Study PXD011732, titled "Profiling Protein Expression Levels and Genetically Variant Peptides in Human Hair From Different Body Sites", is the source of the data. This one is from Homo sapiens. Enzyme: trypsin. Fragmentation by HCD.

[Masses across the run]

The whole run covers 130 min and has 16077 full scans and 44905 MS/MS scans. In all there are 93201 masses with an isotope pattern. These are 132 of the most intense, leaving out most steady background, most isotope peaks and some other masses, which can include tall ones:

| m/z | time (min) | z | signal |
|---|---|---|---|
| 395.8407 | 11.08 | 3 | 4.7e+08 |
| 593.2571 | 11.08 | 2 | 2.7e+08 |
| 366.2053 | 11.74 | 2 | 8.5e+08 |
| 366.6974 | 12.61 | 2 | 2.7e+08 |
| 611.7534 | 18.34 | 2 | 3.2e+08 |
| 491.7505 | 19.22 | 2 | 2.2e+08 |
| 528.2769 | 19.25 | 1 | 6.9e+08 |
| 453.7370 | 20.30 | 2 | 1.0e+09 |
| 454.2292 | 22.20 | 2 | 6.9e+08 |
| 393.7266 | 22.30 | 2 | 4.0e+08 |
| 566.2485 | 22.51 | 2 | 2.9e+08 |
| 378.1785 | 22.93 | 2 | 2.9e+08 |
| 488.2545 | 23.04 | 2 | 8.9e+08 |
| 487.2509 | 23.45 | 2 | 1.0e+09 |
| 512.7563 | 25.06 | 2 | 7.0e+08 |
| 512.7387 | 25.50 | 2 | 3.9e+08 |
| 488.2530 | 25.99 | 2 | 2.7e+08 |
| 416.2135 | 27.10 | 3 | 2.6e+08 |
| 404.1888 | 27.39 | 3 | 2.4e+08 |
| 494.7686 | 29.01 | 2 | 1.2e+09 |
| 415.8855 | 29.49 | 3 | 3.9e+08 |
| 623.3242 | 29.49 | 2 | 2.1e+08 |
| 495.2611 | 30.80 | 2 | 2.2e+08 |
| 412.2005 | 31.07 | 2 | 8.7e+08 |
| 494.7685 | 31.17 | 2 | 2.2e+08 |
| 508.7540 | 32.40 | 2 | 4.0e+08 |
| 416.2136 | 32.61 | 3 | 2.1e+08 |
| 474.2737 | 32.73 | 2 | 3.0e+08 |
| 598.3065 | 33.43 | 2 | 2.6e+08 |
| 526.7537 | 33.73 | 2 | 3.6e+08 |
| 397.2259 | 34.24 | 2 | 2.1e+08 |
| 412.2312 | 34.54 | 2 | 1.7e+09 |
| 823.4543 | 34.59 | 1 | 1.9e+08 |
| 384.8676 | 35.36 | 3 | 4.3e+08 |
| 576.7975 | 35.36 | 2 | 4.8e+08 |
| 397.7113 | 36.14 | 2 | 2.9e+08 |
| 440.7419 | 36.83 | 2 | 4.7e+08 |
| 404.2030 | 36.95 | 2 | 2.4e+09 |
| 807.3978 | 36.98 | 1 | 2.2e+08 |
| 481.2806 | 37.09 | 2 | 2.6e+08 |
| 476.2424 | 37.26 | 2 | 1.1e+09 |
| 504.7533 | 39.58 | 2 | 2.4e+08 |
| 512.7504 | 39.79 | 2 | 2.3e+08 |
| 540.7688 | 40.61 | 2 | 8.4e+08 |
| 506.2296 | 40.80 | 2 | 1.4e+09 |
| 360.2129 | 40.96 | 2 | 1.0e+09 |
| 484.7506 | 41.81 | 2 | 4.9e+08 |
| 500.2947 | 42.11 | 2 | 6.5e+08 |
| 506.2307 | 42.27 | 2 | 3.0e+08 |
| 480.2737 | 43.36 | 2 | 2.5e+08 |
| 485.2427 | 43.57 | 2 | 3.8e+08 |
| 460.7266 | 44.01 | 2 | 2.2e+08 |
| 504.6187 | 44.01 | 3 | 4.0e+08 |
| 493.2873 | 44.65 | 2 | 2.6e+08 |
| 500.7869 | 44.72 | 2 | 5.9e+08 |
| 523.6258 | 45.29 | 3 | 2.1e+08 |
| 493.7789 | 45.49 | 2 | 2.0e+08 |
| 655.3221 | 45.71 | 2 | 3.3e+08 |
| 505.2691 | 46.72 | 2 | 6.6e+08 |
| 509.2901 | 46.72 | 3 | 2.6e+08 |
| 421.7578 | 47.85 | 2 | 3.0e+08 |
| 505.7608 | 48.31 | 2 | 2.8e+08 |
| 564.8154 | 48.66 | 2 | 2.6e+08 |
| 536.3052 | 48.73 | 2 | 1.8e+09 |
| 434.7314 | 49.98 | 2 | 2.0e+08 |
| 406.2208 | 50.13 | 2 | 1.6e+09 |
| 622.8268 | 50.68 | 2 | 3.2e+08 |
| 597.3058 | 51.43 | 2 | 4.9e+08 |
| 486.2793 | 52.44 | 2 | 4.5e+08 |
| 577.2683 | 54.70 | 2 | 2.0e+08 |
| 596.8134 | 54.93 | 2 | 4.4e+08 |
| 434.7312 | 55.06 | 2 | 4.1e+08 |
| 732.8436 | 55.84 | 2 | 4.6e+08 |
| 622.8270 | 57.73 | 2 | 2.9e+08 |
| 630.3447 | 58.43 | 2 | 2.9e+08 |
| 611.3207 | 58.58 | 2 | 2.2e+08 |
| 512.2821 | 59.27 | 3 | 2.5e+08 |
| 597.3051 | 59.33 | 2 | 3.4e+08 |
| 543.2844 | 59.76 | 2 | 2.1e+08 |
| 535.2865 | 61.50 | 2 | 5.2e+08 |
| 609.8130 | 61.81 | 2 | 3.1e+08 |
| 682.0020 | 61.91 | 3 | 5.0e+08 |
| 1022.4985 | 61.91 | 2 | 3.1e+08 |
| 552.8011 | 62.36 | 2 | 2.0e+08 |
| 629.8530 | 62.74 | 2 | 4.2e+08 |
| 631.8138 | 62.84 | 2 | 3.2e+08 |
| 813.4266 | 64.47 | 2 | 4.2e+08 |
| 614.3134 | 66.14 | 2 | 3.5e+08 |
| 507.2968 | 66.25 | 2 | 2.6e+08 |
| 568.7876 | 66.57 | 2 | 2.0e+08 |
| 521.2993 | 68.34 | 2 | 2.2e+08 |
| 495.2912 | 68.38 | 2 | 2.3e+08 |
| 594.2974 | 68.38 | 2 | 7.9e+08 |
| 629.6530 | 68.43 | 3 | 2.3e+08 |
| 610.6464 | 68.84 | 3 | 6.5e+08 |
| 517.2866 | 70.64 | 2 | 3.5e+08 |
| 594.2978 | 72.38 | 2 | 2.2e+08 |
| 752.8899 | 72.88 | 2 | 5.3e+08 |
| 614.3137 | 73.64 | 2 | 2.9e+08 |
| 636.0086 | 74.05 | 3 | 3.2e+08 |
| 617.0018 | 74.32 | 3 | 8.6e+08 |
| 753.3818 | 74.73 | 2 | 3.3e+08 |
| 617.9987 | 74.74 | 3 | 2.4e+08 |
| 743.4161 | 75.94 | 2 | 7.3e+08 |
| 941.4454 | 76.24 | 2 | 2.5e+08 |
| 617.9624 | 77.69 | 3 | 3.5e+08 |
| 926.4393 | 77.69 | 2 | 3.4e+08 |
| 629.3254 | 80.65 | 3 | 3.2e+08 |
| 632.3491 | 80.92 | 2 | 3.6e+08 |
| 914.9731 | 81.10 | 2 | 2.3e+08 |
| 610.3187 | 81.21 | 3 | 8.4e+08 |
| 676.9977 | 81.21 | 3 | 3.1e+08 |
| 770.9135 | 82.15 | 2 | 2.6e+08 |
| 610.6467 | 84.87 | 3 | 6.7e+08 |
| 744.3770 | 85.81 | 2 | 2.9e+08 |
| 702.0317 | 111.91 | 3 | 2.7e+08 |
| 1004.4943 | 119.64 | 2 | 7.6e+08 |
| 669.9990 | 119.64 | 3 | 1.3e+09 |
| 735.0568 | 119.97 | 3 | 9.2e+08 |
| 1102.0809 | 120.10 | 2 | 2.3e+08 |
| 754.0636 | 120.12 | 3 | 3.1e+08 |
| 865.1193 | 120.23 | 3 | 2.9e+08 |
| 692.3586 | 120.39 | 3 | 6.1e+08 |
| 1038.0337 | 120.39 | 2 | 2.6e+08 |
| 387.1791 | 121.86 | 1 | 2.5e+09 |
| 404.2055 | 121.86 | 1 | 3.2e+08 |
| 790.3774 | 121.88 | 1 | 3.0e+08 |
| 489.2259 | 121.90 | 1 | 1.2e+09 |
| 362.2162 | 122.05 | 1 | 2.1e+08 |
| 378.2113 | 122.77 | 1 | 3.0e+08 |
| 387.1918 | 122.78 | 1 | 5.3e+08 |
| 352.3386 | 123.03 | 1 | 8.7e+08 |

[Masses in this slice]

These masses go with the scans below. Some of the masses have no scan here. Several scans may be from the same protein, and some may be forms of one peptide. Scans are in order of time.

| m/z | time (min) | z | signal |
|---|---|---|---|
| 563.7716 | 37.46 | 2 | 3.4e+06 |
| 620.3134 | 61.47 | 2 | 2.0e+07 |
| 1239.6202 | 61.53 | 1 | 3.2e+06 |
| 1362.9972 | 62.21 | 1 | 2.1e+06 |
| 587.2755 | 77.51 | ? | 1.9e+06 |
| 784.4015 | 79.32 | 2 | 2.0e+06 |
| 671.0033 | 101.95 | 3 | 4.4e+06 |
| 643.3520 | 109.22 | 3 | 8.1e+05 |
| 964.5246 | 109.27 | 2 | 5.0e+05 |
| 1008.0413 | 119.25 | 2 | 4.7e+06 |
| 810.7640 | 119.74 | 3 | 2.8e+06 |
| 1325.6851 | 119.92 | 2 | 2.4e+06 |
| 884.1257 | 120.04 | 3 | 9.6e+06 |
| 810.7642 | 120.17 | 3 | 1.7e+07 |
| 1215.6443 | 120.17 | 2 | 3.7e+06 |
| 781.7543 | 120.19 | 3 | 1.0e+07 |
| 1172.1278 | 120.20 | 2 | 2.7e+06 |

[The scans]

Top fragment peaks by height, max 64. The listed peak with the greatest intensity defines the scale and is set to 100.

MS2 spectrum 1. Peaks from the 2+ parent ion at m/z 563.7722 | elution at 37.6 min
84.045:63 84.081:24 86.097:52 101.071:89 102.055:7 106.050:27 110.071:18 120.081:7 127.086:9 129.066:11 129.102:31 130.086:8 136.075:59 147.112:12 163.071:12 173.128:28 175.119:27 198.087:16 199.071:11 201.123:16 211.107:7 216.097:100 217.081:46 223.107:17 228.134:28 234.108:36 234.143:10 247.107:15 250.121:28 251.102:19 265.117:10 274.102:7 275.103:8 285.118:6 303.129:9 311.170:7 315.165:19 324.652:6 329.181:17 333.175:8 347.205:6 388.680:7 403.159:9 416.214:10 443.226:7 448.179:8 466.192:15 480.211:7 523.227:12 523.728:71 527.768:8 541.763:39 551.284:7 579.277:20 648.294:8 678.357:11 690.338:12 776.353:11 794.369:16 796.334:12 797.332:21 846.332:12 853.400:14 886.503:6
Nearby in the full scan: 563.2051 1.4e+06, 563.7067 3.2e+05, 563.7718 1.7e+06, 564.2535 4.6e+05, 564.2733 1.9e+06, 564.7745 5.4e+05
Fragment matches:
106.050,y1 +S
234.108,y2 +Q
333.175,y3 +V
251.102,b2 +YS
466.192,b4 +SQ
579.277,b5 +L
794.369,b7 +SQ
216.097,y2-18
217.081,y2-17
315.165,y3-18
443.226,y4-18
448.179,b4-18
648.294,b6-18
776.353,b7-18
223.107,a2
551.284,a5
285.118,int. SSQ-18
303.129,int. SSQ
311.170,int. SQL-18
329.181,int. SQL
416.214,int. SSQL
84.045,immonium Q-17
86.097,immonium L/I
101.071,immonium Q
136.075,immonium Y
Top hit: YSSQLSQVQS
Confidence: very strong, 99%
Could also be: none

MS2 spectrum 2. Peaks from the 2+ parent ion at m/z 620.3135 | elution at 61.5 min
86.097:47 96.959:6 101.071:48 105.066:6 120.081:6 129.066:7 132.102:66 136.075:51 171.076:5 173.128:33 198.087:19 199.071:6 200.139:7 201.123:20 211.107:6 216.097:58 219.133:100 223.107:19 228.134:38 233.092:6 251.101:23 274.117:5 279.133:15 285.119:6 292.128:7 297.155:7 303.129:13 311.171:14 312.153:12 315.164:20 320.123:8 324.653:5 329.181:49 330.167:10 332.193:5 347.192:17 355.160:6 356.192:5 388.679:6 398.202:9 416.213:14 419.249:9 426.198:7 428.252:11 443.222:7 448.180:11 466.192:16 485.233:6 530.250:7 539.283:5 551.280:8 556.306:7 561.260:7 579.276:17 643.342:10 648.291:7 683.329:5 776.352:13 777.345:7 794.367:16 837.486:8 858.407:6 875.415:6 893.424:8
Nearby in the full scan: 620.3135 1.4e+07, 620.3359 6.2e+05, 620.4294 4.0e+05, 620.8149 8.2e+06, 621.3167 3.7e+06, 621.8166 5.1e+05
Against scan 1, this peptide measures about 113.08 Da heavier. Recurring here: that scan's b2, b4, b5 and b7. Moved by the same mass: that scan's y1 to 219.133 (y2 here), y2 to 347.192 (y3 here).
Fragment matches:
132.102,y1 +L
219.133,y2 +S
347.192,y3 +Q
251.101,b2 +YS
466.192,b4 +SQ
579.276,b5 +L
794.367,b7 +SQ
201.123,y2-18
329.181,y3-18
330.167,y3-17
428.252,y4-18
556.306,y5-18
643.342,y6-18
233.092,b2-18
320.123,b3-18
448.180,b4-18
561.260,b5-18
648.291,b6-18
776.352,b7-18
777.345,b7-17
875.415,b8-18
223.107,a2
551.280,a5
198.087,int. SQ-18
200.139,int. QV-28
216.097,int. SQ
228.134,int. QV
285.119,int. SSQ-18
297.155,int. SQV-18
303.129,int. SSQ
315.164,int. SQV
356.192,int. QVQ
416.213,int. SSQL
443.222,int. SQVQ
86.097,immonium L/I
101.071,immonium Q
136.075,immonium Y
Top hit: YSSQLSQVQSL
Confidence: very strong, 99%
Could also be: none

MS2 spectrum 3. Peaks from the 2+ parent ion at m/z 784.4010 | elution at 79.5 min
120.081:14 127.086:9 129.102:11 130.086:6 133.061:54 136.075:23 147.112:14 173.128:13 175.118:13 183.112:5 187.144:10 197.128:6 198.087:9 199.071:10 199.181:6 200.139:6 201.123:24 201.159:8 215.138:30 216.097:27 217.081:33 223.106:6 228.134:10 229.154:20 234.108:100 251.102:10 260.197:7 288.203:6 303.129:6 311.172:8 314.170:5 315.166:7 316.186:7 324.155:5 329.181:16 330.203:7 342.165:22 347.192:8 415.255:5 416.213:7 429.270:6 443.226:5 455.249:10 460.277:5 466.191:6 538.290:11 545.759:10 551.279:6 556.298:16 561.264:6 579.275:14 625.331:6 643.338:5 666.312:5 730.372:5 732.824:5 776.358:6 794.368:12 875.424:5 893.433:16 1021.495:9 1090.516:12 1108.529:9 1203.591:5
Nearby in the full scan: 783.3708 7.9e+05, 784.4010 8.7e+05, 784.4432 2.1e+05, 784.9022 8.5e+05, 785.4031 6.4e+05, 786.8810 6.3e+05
Against scan 2, this peptide measures about 328.17 Da heavier. The peaks in common include that scan's b2, b4, b5 and b7. Shifted by that mass: that scan's y1 to 460.277 (y4 here).
Fragment matches:
133.061,y1 +N
234.108,y2 +T
347.192,y3 +I
460.277,y4 +L
251.102,b2 +YS
466.191,b4 +SQ
579.275,b5 +L
666.312,b6 +S
794.368,b7 +Q
893.433,b8 +V
1021.495,b9 +Q
1108.529,b10 +S
216.097,y2-18
217.081,y2-17
329.181,y3-18
561.264,b5-18
776.358,b7-18
875.424,b8-18
1090.516,b10-18
1203.591,b11-18
223.106,a2
551.279,a5
173.128,int. LS-28
183.112,int. LS-18
187.144,int. IT-28
197.128,int. IT-18
200.139,int. QV-28
201.123,int. LS
215.138,int. IT
228.134,int. QV
303.129,int. SSQ
315.166,int. SQV
415.255,int. SLIT
416.213,int. SSQL
443.226,int. SQVQ
136.075,immonium Y
Top hit: YSSQLSQVQSLITN
Confidence: very strong, 99%
Could also be: none

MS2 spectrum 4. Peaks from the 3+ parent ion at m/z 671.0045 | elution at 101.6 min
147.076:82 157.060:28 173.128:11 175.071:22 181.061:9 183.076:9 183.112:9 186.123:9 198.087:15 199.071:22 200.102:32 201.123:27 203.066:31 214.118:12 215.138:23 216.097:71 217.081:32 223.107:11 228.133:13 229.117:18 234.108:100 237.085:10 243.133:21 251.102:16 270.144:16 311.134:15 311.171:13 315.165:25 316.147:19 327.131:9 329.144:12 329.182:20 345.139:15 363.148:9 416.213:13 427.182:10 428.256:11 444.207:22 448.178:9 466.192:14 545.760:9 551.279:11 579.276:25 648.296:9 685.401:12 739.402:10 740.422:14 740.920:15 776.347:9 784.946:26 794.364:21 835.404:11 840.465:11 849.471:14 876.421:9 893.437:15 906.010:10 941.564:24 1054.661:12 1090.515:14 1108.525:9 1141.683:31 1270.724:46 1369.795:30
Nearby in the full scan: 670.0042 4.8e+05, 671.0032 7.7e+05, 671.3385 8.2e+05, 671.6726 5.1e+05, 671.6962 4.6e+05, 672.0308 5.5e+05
Compared with scan 3, the neutral mass is about 443.20 Da heavier. The peaks in common include that scan's b2, b4, b5, b7, b8 and b10.
Fragment matches:
147.076,y1 +Q
234.108,y2 +S
363.148,y3 +E
251.102,b2 +YS
466.192,b4 +SQ
579.276,b5 +L
794.364,b7 +SQ
893.437,b8 +V
1108.525,b10 +QS
216.097,y2-18
217.081,y2-17
345.139,y3-18
444.207,y4-18
448.178,b4-18
648.296,b6-18
1090.515,b10-18
223.107,a2
551.279,a5
311.171,int. SQL-18
315.165,int. SQV
316.147,int. VES
329.182,int. SQL
416.213,int. SSQL
Top hit: YSSQLSQVQSLITNVESQ
Confidence: very strong, 99%
Could also be: none

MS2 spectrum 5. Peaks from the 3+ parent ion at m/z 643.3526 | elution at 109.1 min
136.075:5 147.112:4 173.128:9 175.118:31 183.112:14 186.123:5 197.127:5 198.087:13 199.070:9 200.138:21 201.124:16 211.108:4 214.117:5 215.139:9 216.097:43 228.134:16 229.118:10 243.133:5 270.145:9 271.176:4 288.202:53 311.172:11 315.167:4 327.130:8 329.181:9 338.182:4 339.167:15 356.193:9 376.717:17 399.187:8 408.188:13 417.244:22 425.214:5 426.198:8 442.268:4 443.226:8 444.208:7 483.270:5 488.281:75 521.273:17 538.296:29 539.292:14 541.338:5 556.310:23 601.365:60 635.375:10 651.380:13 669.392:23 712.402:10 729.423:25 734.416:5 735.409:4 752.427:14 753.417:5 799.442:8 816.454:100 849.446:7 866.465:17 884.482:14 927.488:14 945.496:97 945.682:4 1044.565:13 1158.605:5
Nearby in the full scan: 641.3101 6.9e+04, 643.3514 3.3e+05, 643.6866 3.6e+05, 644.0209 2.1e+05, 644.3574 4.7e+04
Fragment matches:
175.118,y1 +R
288.202,y2 +I
417.244,y3 +E
488.281,y4 +A
601.365,y5 +L
729.423,y6 +Q
816.454,y7 +S
945.496,y8 +E
1044.565,y9 +V
1158.605,y10 +N
228.134,b2 +QV
356.193,b3 +Q
443.226,b4 +S
556.310,b5 +L
669.392,b6 +I
884.482,b8 +TN
271.176,y2-17
712.402,y6-17
927.488,y8-18
734.416,y13-18^2
211.108,b2-17
338.182,b3-18
339.167,b3-17
425.214,b4-18
426.198,b4-17
538.296,b5-18
651.380,b6-18
752.427,b7-18
753.417,b7-17
866.465,b8-18
200.138,a2
173.128,int. SL-28
183.112,int. SL-18
186.123,int. NV-28
197.127,int. IT-18
198.087,int. QS-18
201.124,int. SL
214.117,int. NV
215.139,int. IT
216.097,int. QS
229.118,int. VE
243.133,int. EI
311.172,int. QSL-18
315.167,int. VQS
329.181,int. QSL
442.268,int. QSLI
444.208,int. TNVE
Top hit: QVQSLITNVESQLAEIR
Confidence: very strong, 99%
Could also be: none

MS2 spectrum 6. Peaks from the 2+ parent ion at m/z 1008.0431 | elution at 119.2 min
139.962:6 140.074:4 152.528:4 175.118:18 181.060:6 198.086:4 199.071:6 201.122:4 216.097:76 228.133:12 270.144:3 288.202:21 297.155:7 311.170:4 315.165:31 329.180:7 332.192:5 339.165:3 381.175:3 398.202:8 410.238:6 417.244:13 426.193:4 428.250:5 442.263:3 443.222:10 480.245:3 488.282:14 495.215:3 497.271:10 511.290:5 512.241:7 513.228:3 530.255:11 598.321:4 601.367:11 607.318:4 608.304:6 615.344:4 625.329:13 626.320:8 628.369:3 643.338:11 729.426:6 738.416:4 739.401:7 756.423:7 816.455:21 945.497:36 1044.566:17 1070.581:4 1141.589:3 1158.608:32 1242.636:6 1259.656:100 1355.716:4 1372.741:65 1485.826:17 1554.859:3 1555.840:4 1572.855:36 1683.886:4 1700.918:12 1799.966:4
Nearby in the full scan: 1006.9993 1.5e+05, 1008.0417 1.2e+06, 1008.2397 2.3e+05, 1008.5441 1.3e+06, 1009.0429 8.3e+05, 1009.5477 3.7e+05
Against scan 5, the neutral mass is about 87.04 Da heavier. The peaks in common include scan 5's y3, y4, y5, y6, y7, y8, y9 and y10. Moved by the same mass: that scan's b2 to 315.165 (b3 here), b3 to 443.222 (b4 here), b4 to 530.255 (b5 here), b5 to 643.338 (b6 here), b6 to 756.423 (b7 here).
Fragment matches:
175.118,y1 +R
288.202,y2 +I
417.244,y3 +E
488.282,y4 +A
601.367,y5 +L
729.426,y6 +Q
816.455,y7 +S
945.497,y8 +E
1044.566,y9 +V
1158.608,y10 +N
1259.656,y11 +T
1372.741,y12 +I
1485.826,y13 +L
1572.855,y14 +S
1700.918,y15 +Q
1799.966,y16 +V
216.097,b2 +SQ
315.165,b3 +V
443.222,b4 +Q
530.255,b5 +S
643.338,b6 +L
756.423,b7 +I
1070.581,b10 +TNV
1141.589,y10-17
1242.636,y11-17
1355.716,y12-17
1555.840,y14-17
1683.886,y15-17
198.086,b2-18
199.071,b2-17
297.155,b3-18
426.193,b4-17
512.241,b5-18
513.228,b5-17
625.329,b6-18
738.416,b7-18
739.401,b7-17
615.344,a6
201.122,int. SL
228.133,int. QV
311.170,int. QSL-18
329.180,int. QSL
428.250,int. VQSL
442.263,int. QSLI
Top hit: SQVQSLITNVESQLAEIR
Confidence: very strong, 99%
Could also be: none

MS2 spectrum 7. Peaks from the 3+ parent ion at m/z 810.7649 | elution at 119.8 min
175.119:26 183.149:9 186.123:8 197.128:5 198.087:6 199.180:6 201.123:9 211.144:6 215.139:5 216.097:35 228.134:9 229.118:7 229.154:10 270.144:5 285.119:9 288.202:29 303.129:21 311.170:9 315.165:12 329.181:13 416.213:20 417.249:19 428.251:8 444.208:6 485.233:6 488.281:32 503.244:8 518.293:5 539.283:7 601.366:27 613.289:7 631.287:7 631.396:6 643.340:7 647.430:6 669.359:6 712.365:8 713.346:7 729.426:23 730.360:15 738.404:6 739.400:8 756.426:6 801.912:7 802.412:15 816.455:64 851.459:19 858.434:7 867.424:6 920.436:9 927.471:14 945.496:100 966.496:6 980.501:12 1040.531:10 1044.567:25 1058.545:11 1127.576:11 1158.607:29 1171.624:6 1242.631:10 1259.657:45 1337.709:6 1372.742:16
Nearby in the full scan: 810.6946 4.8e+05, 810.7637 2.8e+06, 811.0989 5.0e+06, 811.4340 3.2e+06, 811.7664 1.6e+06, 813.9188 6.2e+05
Relative to scan 6, the neutral mass is about 415.20 Da heavier. The peaks in common include that scan's y5, y6, y7, y8, y9, y10, y11 and y12. Shifted by that mass: scan 6's b4 to 858.434 (b8 here), b6 to 1058.545 (b10 here), b7 to 1171.624 (b11 here).
Fragment matches:
175.119,y1 +R
288.202,y2 +I
417.249,y3 +E
488.281,y4 +A
601.366,y5 +L
729.426,y6 +Q
816.455,y7 +S
945.496,y8 +E
1044.567,y9 +V
1158.607,y10 +N
1259.657,y11 +T
1372.742,y12 +I
303.129,b3 +SSQ
416.213,b4 +L
503.244,b5 +S
858.434,b8 +QVQ
1058.545,b10 +SL
1171.624,b11 +I
1242.631,y11-17
285.119,b3-18
485.233,b5-18
613.289,b6-18
712.365,b7-18
713.346,b7-17
1040.531,b10-18
197.128,int. IT-18
198.087,int. SQ-18
201.123,int. LS
215.139,int. IT
216.097,int. SQ
228.134,int. QV
229.118,int. VE
311.170,int. SQL-18
315.165,int. SQV
329.181,int. SQL
428.251,int. LSQV
444.208,int. TNVE
Top hit: SSQLSQVQSLITNVESQLAEIR
Confidence: very strong, 99%
Could also be: none

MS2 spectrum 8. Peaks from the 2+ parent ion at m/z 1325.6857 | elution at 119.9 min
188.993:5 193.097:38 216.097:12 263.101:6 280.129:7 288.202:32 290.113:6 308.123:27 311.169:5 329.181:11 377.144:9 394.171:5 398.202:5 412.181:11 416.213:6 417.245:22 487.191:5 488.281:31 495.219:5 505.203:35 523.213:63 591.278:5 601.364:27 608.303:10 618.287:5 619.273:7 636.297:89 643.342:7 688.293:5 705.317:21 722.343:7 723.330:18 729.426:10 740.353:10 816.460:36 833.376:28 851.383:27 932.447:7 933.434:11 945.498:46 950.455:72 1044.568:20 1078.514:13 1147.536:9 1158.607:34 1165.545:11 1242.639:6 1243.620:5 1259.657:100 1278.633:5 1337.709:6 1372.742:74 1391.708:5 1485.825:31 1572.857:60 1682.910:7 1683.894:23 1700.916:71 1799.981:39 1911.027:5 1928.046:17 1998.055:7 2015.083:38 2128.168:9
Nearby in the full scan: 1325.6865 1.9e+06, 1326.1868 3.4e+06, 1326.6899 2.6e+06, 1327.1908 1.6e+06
Against scan 7, the neutral mass is about 220.08 Da heavier. Shared peaks include that scan's y5, y6, y7, y8, y9, y10, y11 and y12. Shifted by that mass: scan 7's b3 to 523.213 (b4 here), b4 to 636.297 (b5 here), b5 to 723.330 (b6 here), b8 to 1078.514 (b9 here), b10 to 1278.633 (b11 here).
Fragment matches:
288.202,y2 +IR
417.245,y3 +E
488.281,y4 +A
601.364,y5 +L
729.426,y6 +Q
816.460,y7 +S
945.498,y8 +E
1044.568,y9 +V
1158.607,y10 +N
1259.657,y11 +T
1372.742,y12 +I
1485.825,y13 +L
1572.857,y14 +S
1700.916,y15 +Q
1799.981,y16 +V
1928.046,y17 +Q
2015.083,y18 +S
2128.168,y19 +L
308.123,b2 +[Carbamidomethyl]-YS
523.213,b4 +SQ
636.297,b5 +L
723.330,b6 +S
851.383,b7 +Q
950.455,b8 +V
1078.514,b9 +Q
1165.545,b10 +S
1278.633,b11 +L
1391.708,b12 +I
1242.639,y11-17
1682.910,y15-18
1683.894,y15-17
1911.027,y17-17
1998.055,y18-17
290.113,b2-18
377.144,b3-18
505.203,b4-18
618.287,b5-18
619.273,b5-17
705.317,b6-18
833.376,b7-18
932.447,b8-18
933.434,b8-17
1147.536,b10-18
193.097,a1
280.129,a2
495.219,a4
608.303,a5
216.097,int. SQ
311.169,int. SQL-18
329.181,int. SQL
416.213,int. SSQL
Top hit: [Carbamidomethyl]-YSSQLSQVQSLITNVESQLAEIR
Confidence: moderate, 70%
Could also be: anything else (very weak, 30%)

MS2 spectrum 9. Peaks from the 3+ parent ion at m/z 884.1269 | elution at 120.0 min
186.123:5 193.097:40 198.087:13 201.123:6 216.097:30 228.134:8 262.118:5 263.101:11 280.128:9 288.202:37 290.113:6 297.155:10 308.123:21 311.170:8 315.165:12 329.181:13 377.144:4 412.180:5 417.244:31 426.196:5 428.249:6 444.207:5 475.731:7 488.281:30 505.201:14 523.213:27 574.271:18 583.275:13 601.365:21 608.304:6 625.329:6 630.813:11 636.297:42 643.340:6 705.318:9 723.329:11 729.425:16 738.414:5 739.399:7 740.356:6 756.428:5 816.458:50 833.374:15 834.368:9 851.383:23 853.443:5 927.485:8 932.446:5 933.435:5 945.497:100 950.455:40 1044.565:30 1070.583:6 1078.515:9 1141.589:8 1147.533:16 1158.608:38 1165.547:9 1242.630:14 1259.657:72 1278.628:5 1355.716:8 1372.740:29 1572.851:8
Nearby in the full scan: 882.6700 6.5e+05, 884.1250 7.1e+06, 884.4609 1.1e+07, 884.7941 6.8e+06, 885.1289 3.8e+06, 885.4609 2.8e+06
Compared with scan 7, the neutral mass is about 220.09 Da heavier. The peaks in common include that scan's y5, y6, y7, y8, y9, y10, y11 and y12. Moved by the same mass: that scan's b3 to 523.213 (b4 here), b4 to 636.297 (b5 here), b5 to 723.329 (b6 here), b8 to 1078.515 (b9 here), b10 to 1278.628 (b11 here).
Fragment matches:
288.202,y2 +IR
417.244,y3 +E
488.281,y4 +A
601.365,y5 +L
729.425,y6 +Q
816.458,y7 +S
945.497,y8 +E
1044.565,y9 +V
1158.608,y10 +N
1259.657,y11 +T
1372.740,y12 +I
1572.851,y14 +SL
308.123,b2 +[Carbamidomethyl]-YS
523.213,b4 +SQ
636.297,b5 +L
723.329,b6 +S
851.383,b7 +Q
950.455,b8 +V
1078.515,b9 +Q
1165.547,b10 +S
1278.628,b11 +L
927.485,y8-18
1141.589,y10-17
1242.630,y11-17
1355.716,y12-17
290.113,b2-18
377.144,b3-18
505.201,b4-18
705.318,b6-18
833.374,b7-18
834.368,b7-17
932.446,b8-18
933.435,b8-17
1147.533,b10-18
193.097,a1
280.128,a2
608.304,a5
198.087,int. SQ-18
201.123,int. LS
216.097,int. SQ
228.134,int. QV
297.155,int. SQV-18
311.170,int. SQL-18
315.165,int. SQV
329.181,int. SQL
428.249,int. LSQV
444.207,int. TNVE
Top hit: [Carbamidomethyl]-YSSQLSQVQSLITNVESQLAEIR
Confidence: weak, 60%
Could also be: anything else (weak, 40%)

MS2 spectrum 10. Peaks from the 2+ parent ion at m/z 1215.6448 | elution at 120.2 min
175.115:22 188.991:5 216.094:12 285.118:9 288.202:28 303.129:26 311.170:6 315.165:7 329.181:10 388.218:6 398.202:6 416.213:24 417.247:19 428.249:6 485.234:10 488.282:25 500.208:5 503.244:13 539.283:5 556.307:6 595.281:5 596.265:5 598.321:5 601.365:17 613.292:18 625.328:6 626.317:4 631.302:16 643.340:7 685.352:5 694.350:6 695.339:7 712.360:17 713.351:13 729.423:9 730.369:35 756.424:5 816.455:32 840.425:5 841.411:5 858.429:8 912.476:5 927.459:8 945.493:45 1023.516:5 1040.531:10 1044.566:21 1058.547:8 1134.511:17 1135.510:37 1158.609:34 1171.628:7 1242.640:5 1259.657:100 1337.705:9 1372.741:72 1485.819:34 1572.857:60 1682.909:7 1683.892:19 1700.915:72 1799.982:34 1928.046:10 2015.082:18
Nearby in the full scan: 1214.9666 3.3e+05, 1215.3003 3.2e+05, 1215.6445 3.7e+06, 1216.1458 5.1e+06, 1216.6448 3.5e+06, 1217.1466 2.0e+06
The same neutral mass as scan 7, in a different charge state and at about the same time. Recurring here: scan 7's y5, y6, y7, y8, y9, y10, y11 and y12.
Fragment matches:
288.202,y2 +IR
417.247,y3 +E
488.282,y4 +A
601.365,y5 +L
729.423,y6 +Q
816.455,y7 +S
945.493,y8 +E
1044.566,y9 +V
1158.609,y10 +N
1259.657,y11 +T
1372.741,y12 +I
1572.857,y14 +SL
1700.915,y15 +Q
1799.982,y16 +V
1928.046,y17 +Q
2015.082,y18 +S
303.129,b3 +SSQ
416.213,b4 +L
503.244,b5 +S
631.302,b6 +Q
730.369,b7 +V
858.429,b8 +Q
1058.547,b10 +SL
1171.628,b11 +I
1242.640,y11-17
1682.909,y15-18
1683.892,y15-17
285.118,b3-18
398.202,b4-18
485.234,b5-18
613.292,b6-18
712.360,b7-18
713.351,b7-17
840.425,b8-18
841.411,b8-17
927.459,b9-18
1040.531,b10-18
388.218,a4
311.170,int. SQL-18
315.165,int. SQV
329.181,int. SQL
428.249,int. LSQV
Top hit: SSQLSQVQSLITNVESQLAEIR
Confidence: very strong, 99%
Could also be: none

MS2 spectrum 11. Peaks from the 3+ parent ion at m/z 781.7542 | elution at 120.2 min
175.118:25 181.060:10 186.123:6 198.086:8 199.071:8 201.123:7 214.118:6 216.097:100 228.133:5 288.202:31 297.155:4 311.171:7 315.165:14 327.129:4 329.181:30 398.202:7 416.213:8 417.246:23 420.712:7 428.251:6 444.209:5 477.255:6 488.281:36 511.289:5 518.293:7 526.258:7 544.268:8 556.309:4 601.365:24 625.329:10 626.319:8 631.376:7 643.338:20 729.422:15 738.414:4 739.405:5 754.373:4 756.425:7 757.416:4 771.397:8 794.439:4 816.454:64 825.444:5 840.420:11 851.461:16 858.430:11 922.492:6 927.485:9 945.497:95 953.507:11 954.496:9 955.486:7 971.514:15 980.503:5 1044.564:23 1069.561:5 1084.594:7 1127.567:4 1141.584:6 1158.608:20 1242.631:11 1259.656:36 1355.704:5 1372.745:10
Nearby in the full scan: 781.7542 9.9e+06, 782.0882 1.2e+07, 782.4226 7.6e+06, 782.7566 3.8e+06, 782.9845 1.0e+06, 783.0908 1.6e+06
Compared with scan 7, the neutral mass is about 87.03 Da lighter. The peaks in common include that scan's y5, y6, y7, y8, y9, y10, y11 and y12. Shifted by that mass: that scan's b3 to 216.097 (b2 here), b4 to 329.181 (b3 here), b5 to 416.213 (b4 here), b8 to 771.397 (b7 here), b10 to 971.514 (b9 here).
Fragment matches:
175.118,y1 +R
288.202,y2 +I
417.246,y3 +E
488.281,y4 +A
601.365,y5 +L
729.422,y6 +Q
816.454,y7 +S
945.497,y8 +E
1044.564,y9 +V
1158.608,y10 +N
1259.656,y11 +T
1372.745,y12 +I
216.097,b2 +SQ
329.181,b3 +L
416.213,b4 +S
544.268,b5 +Q
643.338,b6 +V
771.397,b7 +Q
858.430,b8 +S
971.514,b9 +L
1084.594,b10 +I
927.485,y8-18
1141.584,y10-17
1242.631,y11-17
1355.704,y12-17
198.086,b2-18
199.071,b2-17
311.171,b3-18
398.202,b4-18
526.258,b5-18
625.329,b6-18
754.373,b7-17
840.420,b8-18
953.507,b9-18
186.123,int. NV-28
201.123,int. LS
214.118,int. NV
228.133,int. QV
297.155,int. SQV-18
315.165,int. SQV
428.251,int. LSQV
444.209,int. TNVE
Top hit: SQLSQVQSLITNVESQLAEIR
Confidence: very strong, 99%
Could also be: none

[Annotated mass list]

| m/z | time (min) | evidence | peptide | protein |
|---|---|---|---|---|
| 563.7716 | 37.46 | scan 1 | YSSQLSQVQS | KRT33B (or a close relative) |
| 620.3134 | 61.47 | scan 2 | YSSQLSQVQSL | KRT33B (or a close relative) |
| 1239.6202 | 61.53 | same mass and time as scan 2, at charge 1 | YSSQLSQVQSL | KRT33B (or a close relative) |
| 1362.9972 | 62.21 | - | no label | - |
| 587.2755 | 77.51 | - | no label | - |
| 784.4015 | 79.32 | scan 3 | YSSQLSQVQSLITN | KRT33B (or a close relative) |
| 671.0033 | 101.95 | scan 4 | YSSQLSQVQSLITNVESQ | KRT33B (or a close relative) |
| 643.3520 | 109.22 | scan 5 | QVQSLITNVESQLAEIR | KRT33B (or a close relative) |
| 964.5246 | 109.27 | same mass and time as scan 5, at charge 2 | QVQSLITNVESQLAEIR | KRT33B (or a close relative) |
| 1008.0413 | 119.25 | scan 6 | SQVQSLITNVESQLAEIR | KRT33B (or a close relative) |
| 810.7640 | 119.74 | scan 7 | SSQLSQVQSLITNVESQLAEIR | KRT33B (or a close relative) |
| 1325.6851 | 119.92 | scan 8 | [Carbamidomethyl]-YSSQLSQVQSLITNVESQLAEIR (uncertain) | KRT33B (or a close relative), if the peptide is right |
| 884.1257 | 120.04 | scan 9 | [Carbamidomethyl]-YSSQLSQVQSLITNVESQLAEIR (uncertain) | KRT33B (or a close relative), if the peptide is right |
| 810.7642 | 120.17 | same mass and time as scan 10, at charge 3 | SSQLSQVQSLITNVESQLAEIR | KRT33B (or a close relative) |
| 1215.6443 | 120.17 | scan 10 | SSQLSQVQSLITNVESQLAEIR | KRT33B (or a close relative) |
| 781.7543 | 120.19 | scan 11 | SQLSQVQSLITNVESQLAEIR | KRT33B (or a close relative) |
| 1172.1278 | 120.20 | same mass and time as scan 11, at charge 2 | SQLSQVQSLITNVESQLAEIR | KRT33B (or a close relative) |

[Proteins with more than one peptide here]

- Scans 1, 2, 3, 4, 5, 6, 7, 10 and 11: 8 peptides of Keratin, type I cuticular Ha3-II (KRT33B, Q14525). These scans cover residues 307-329 of its 404 residues. Each could also come from a close relative. Scans 8 and 9 may belong here too.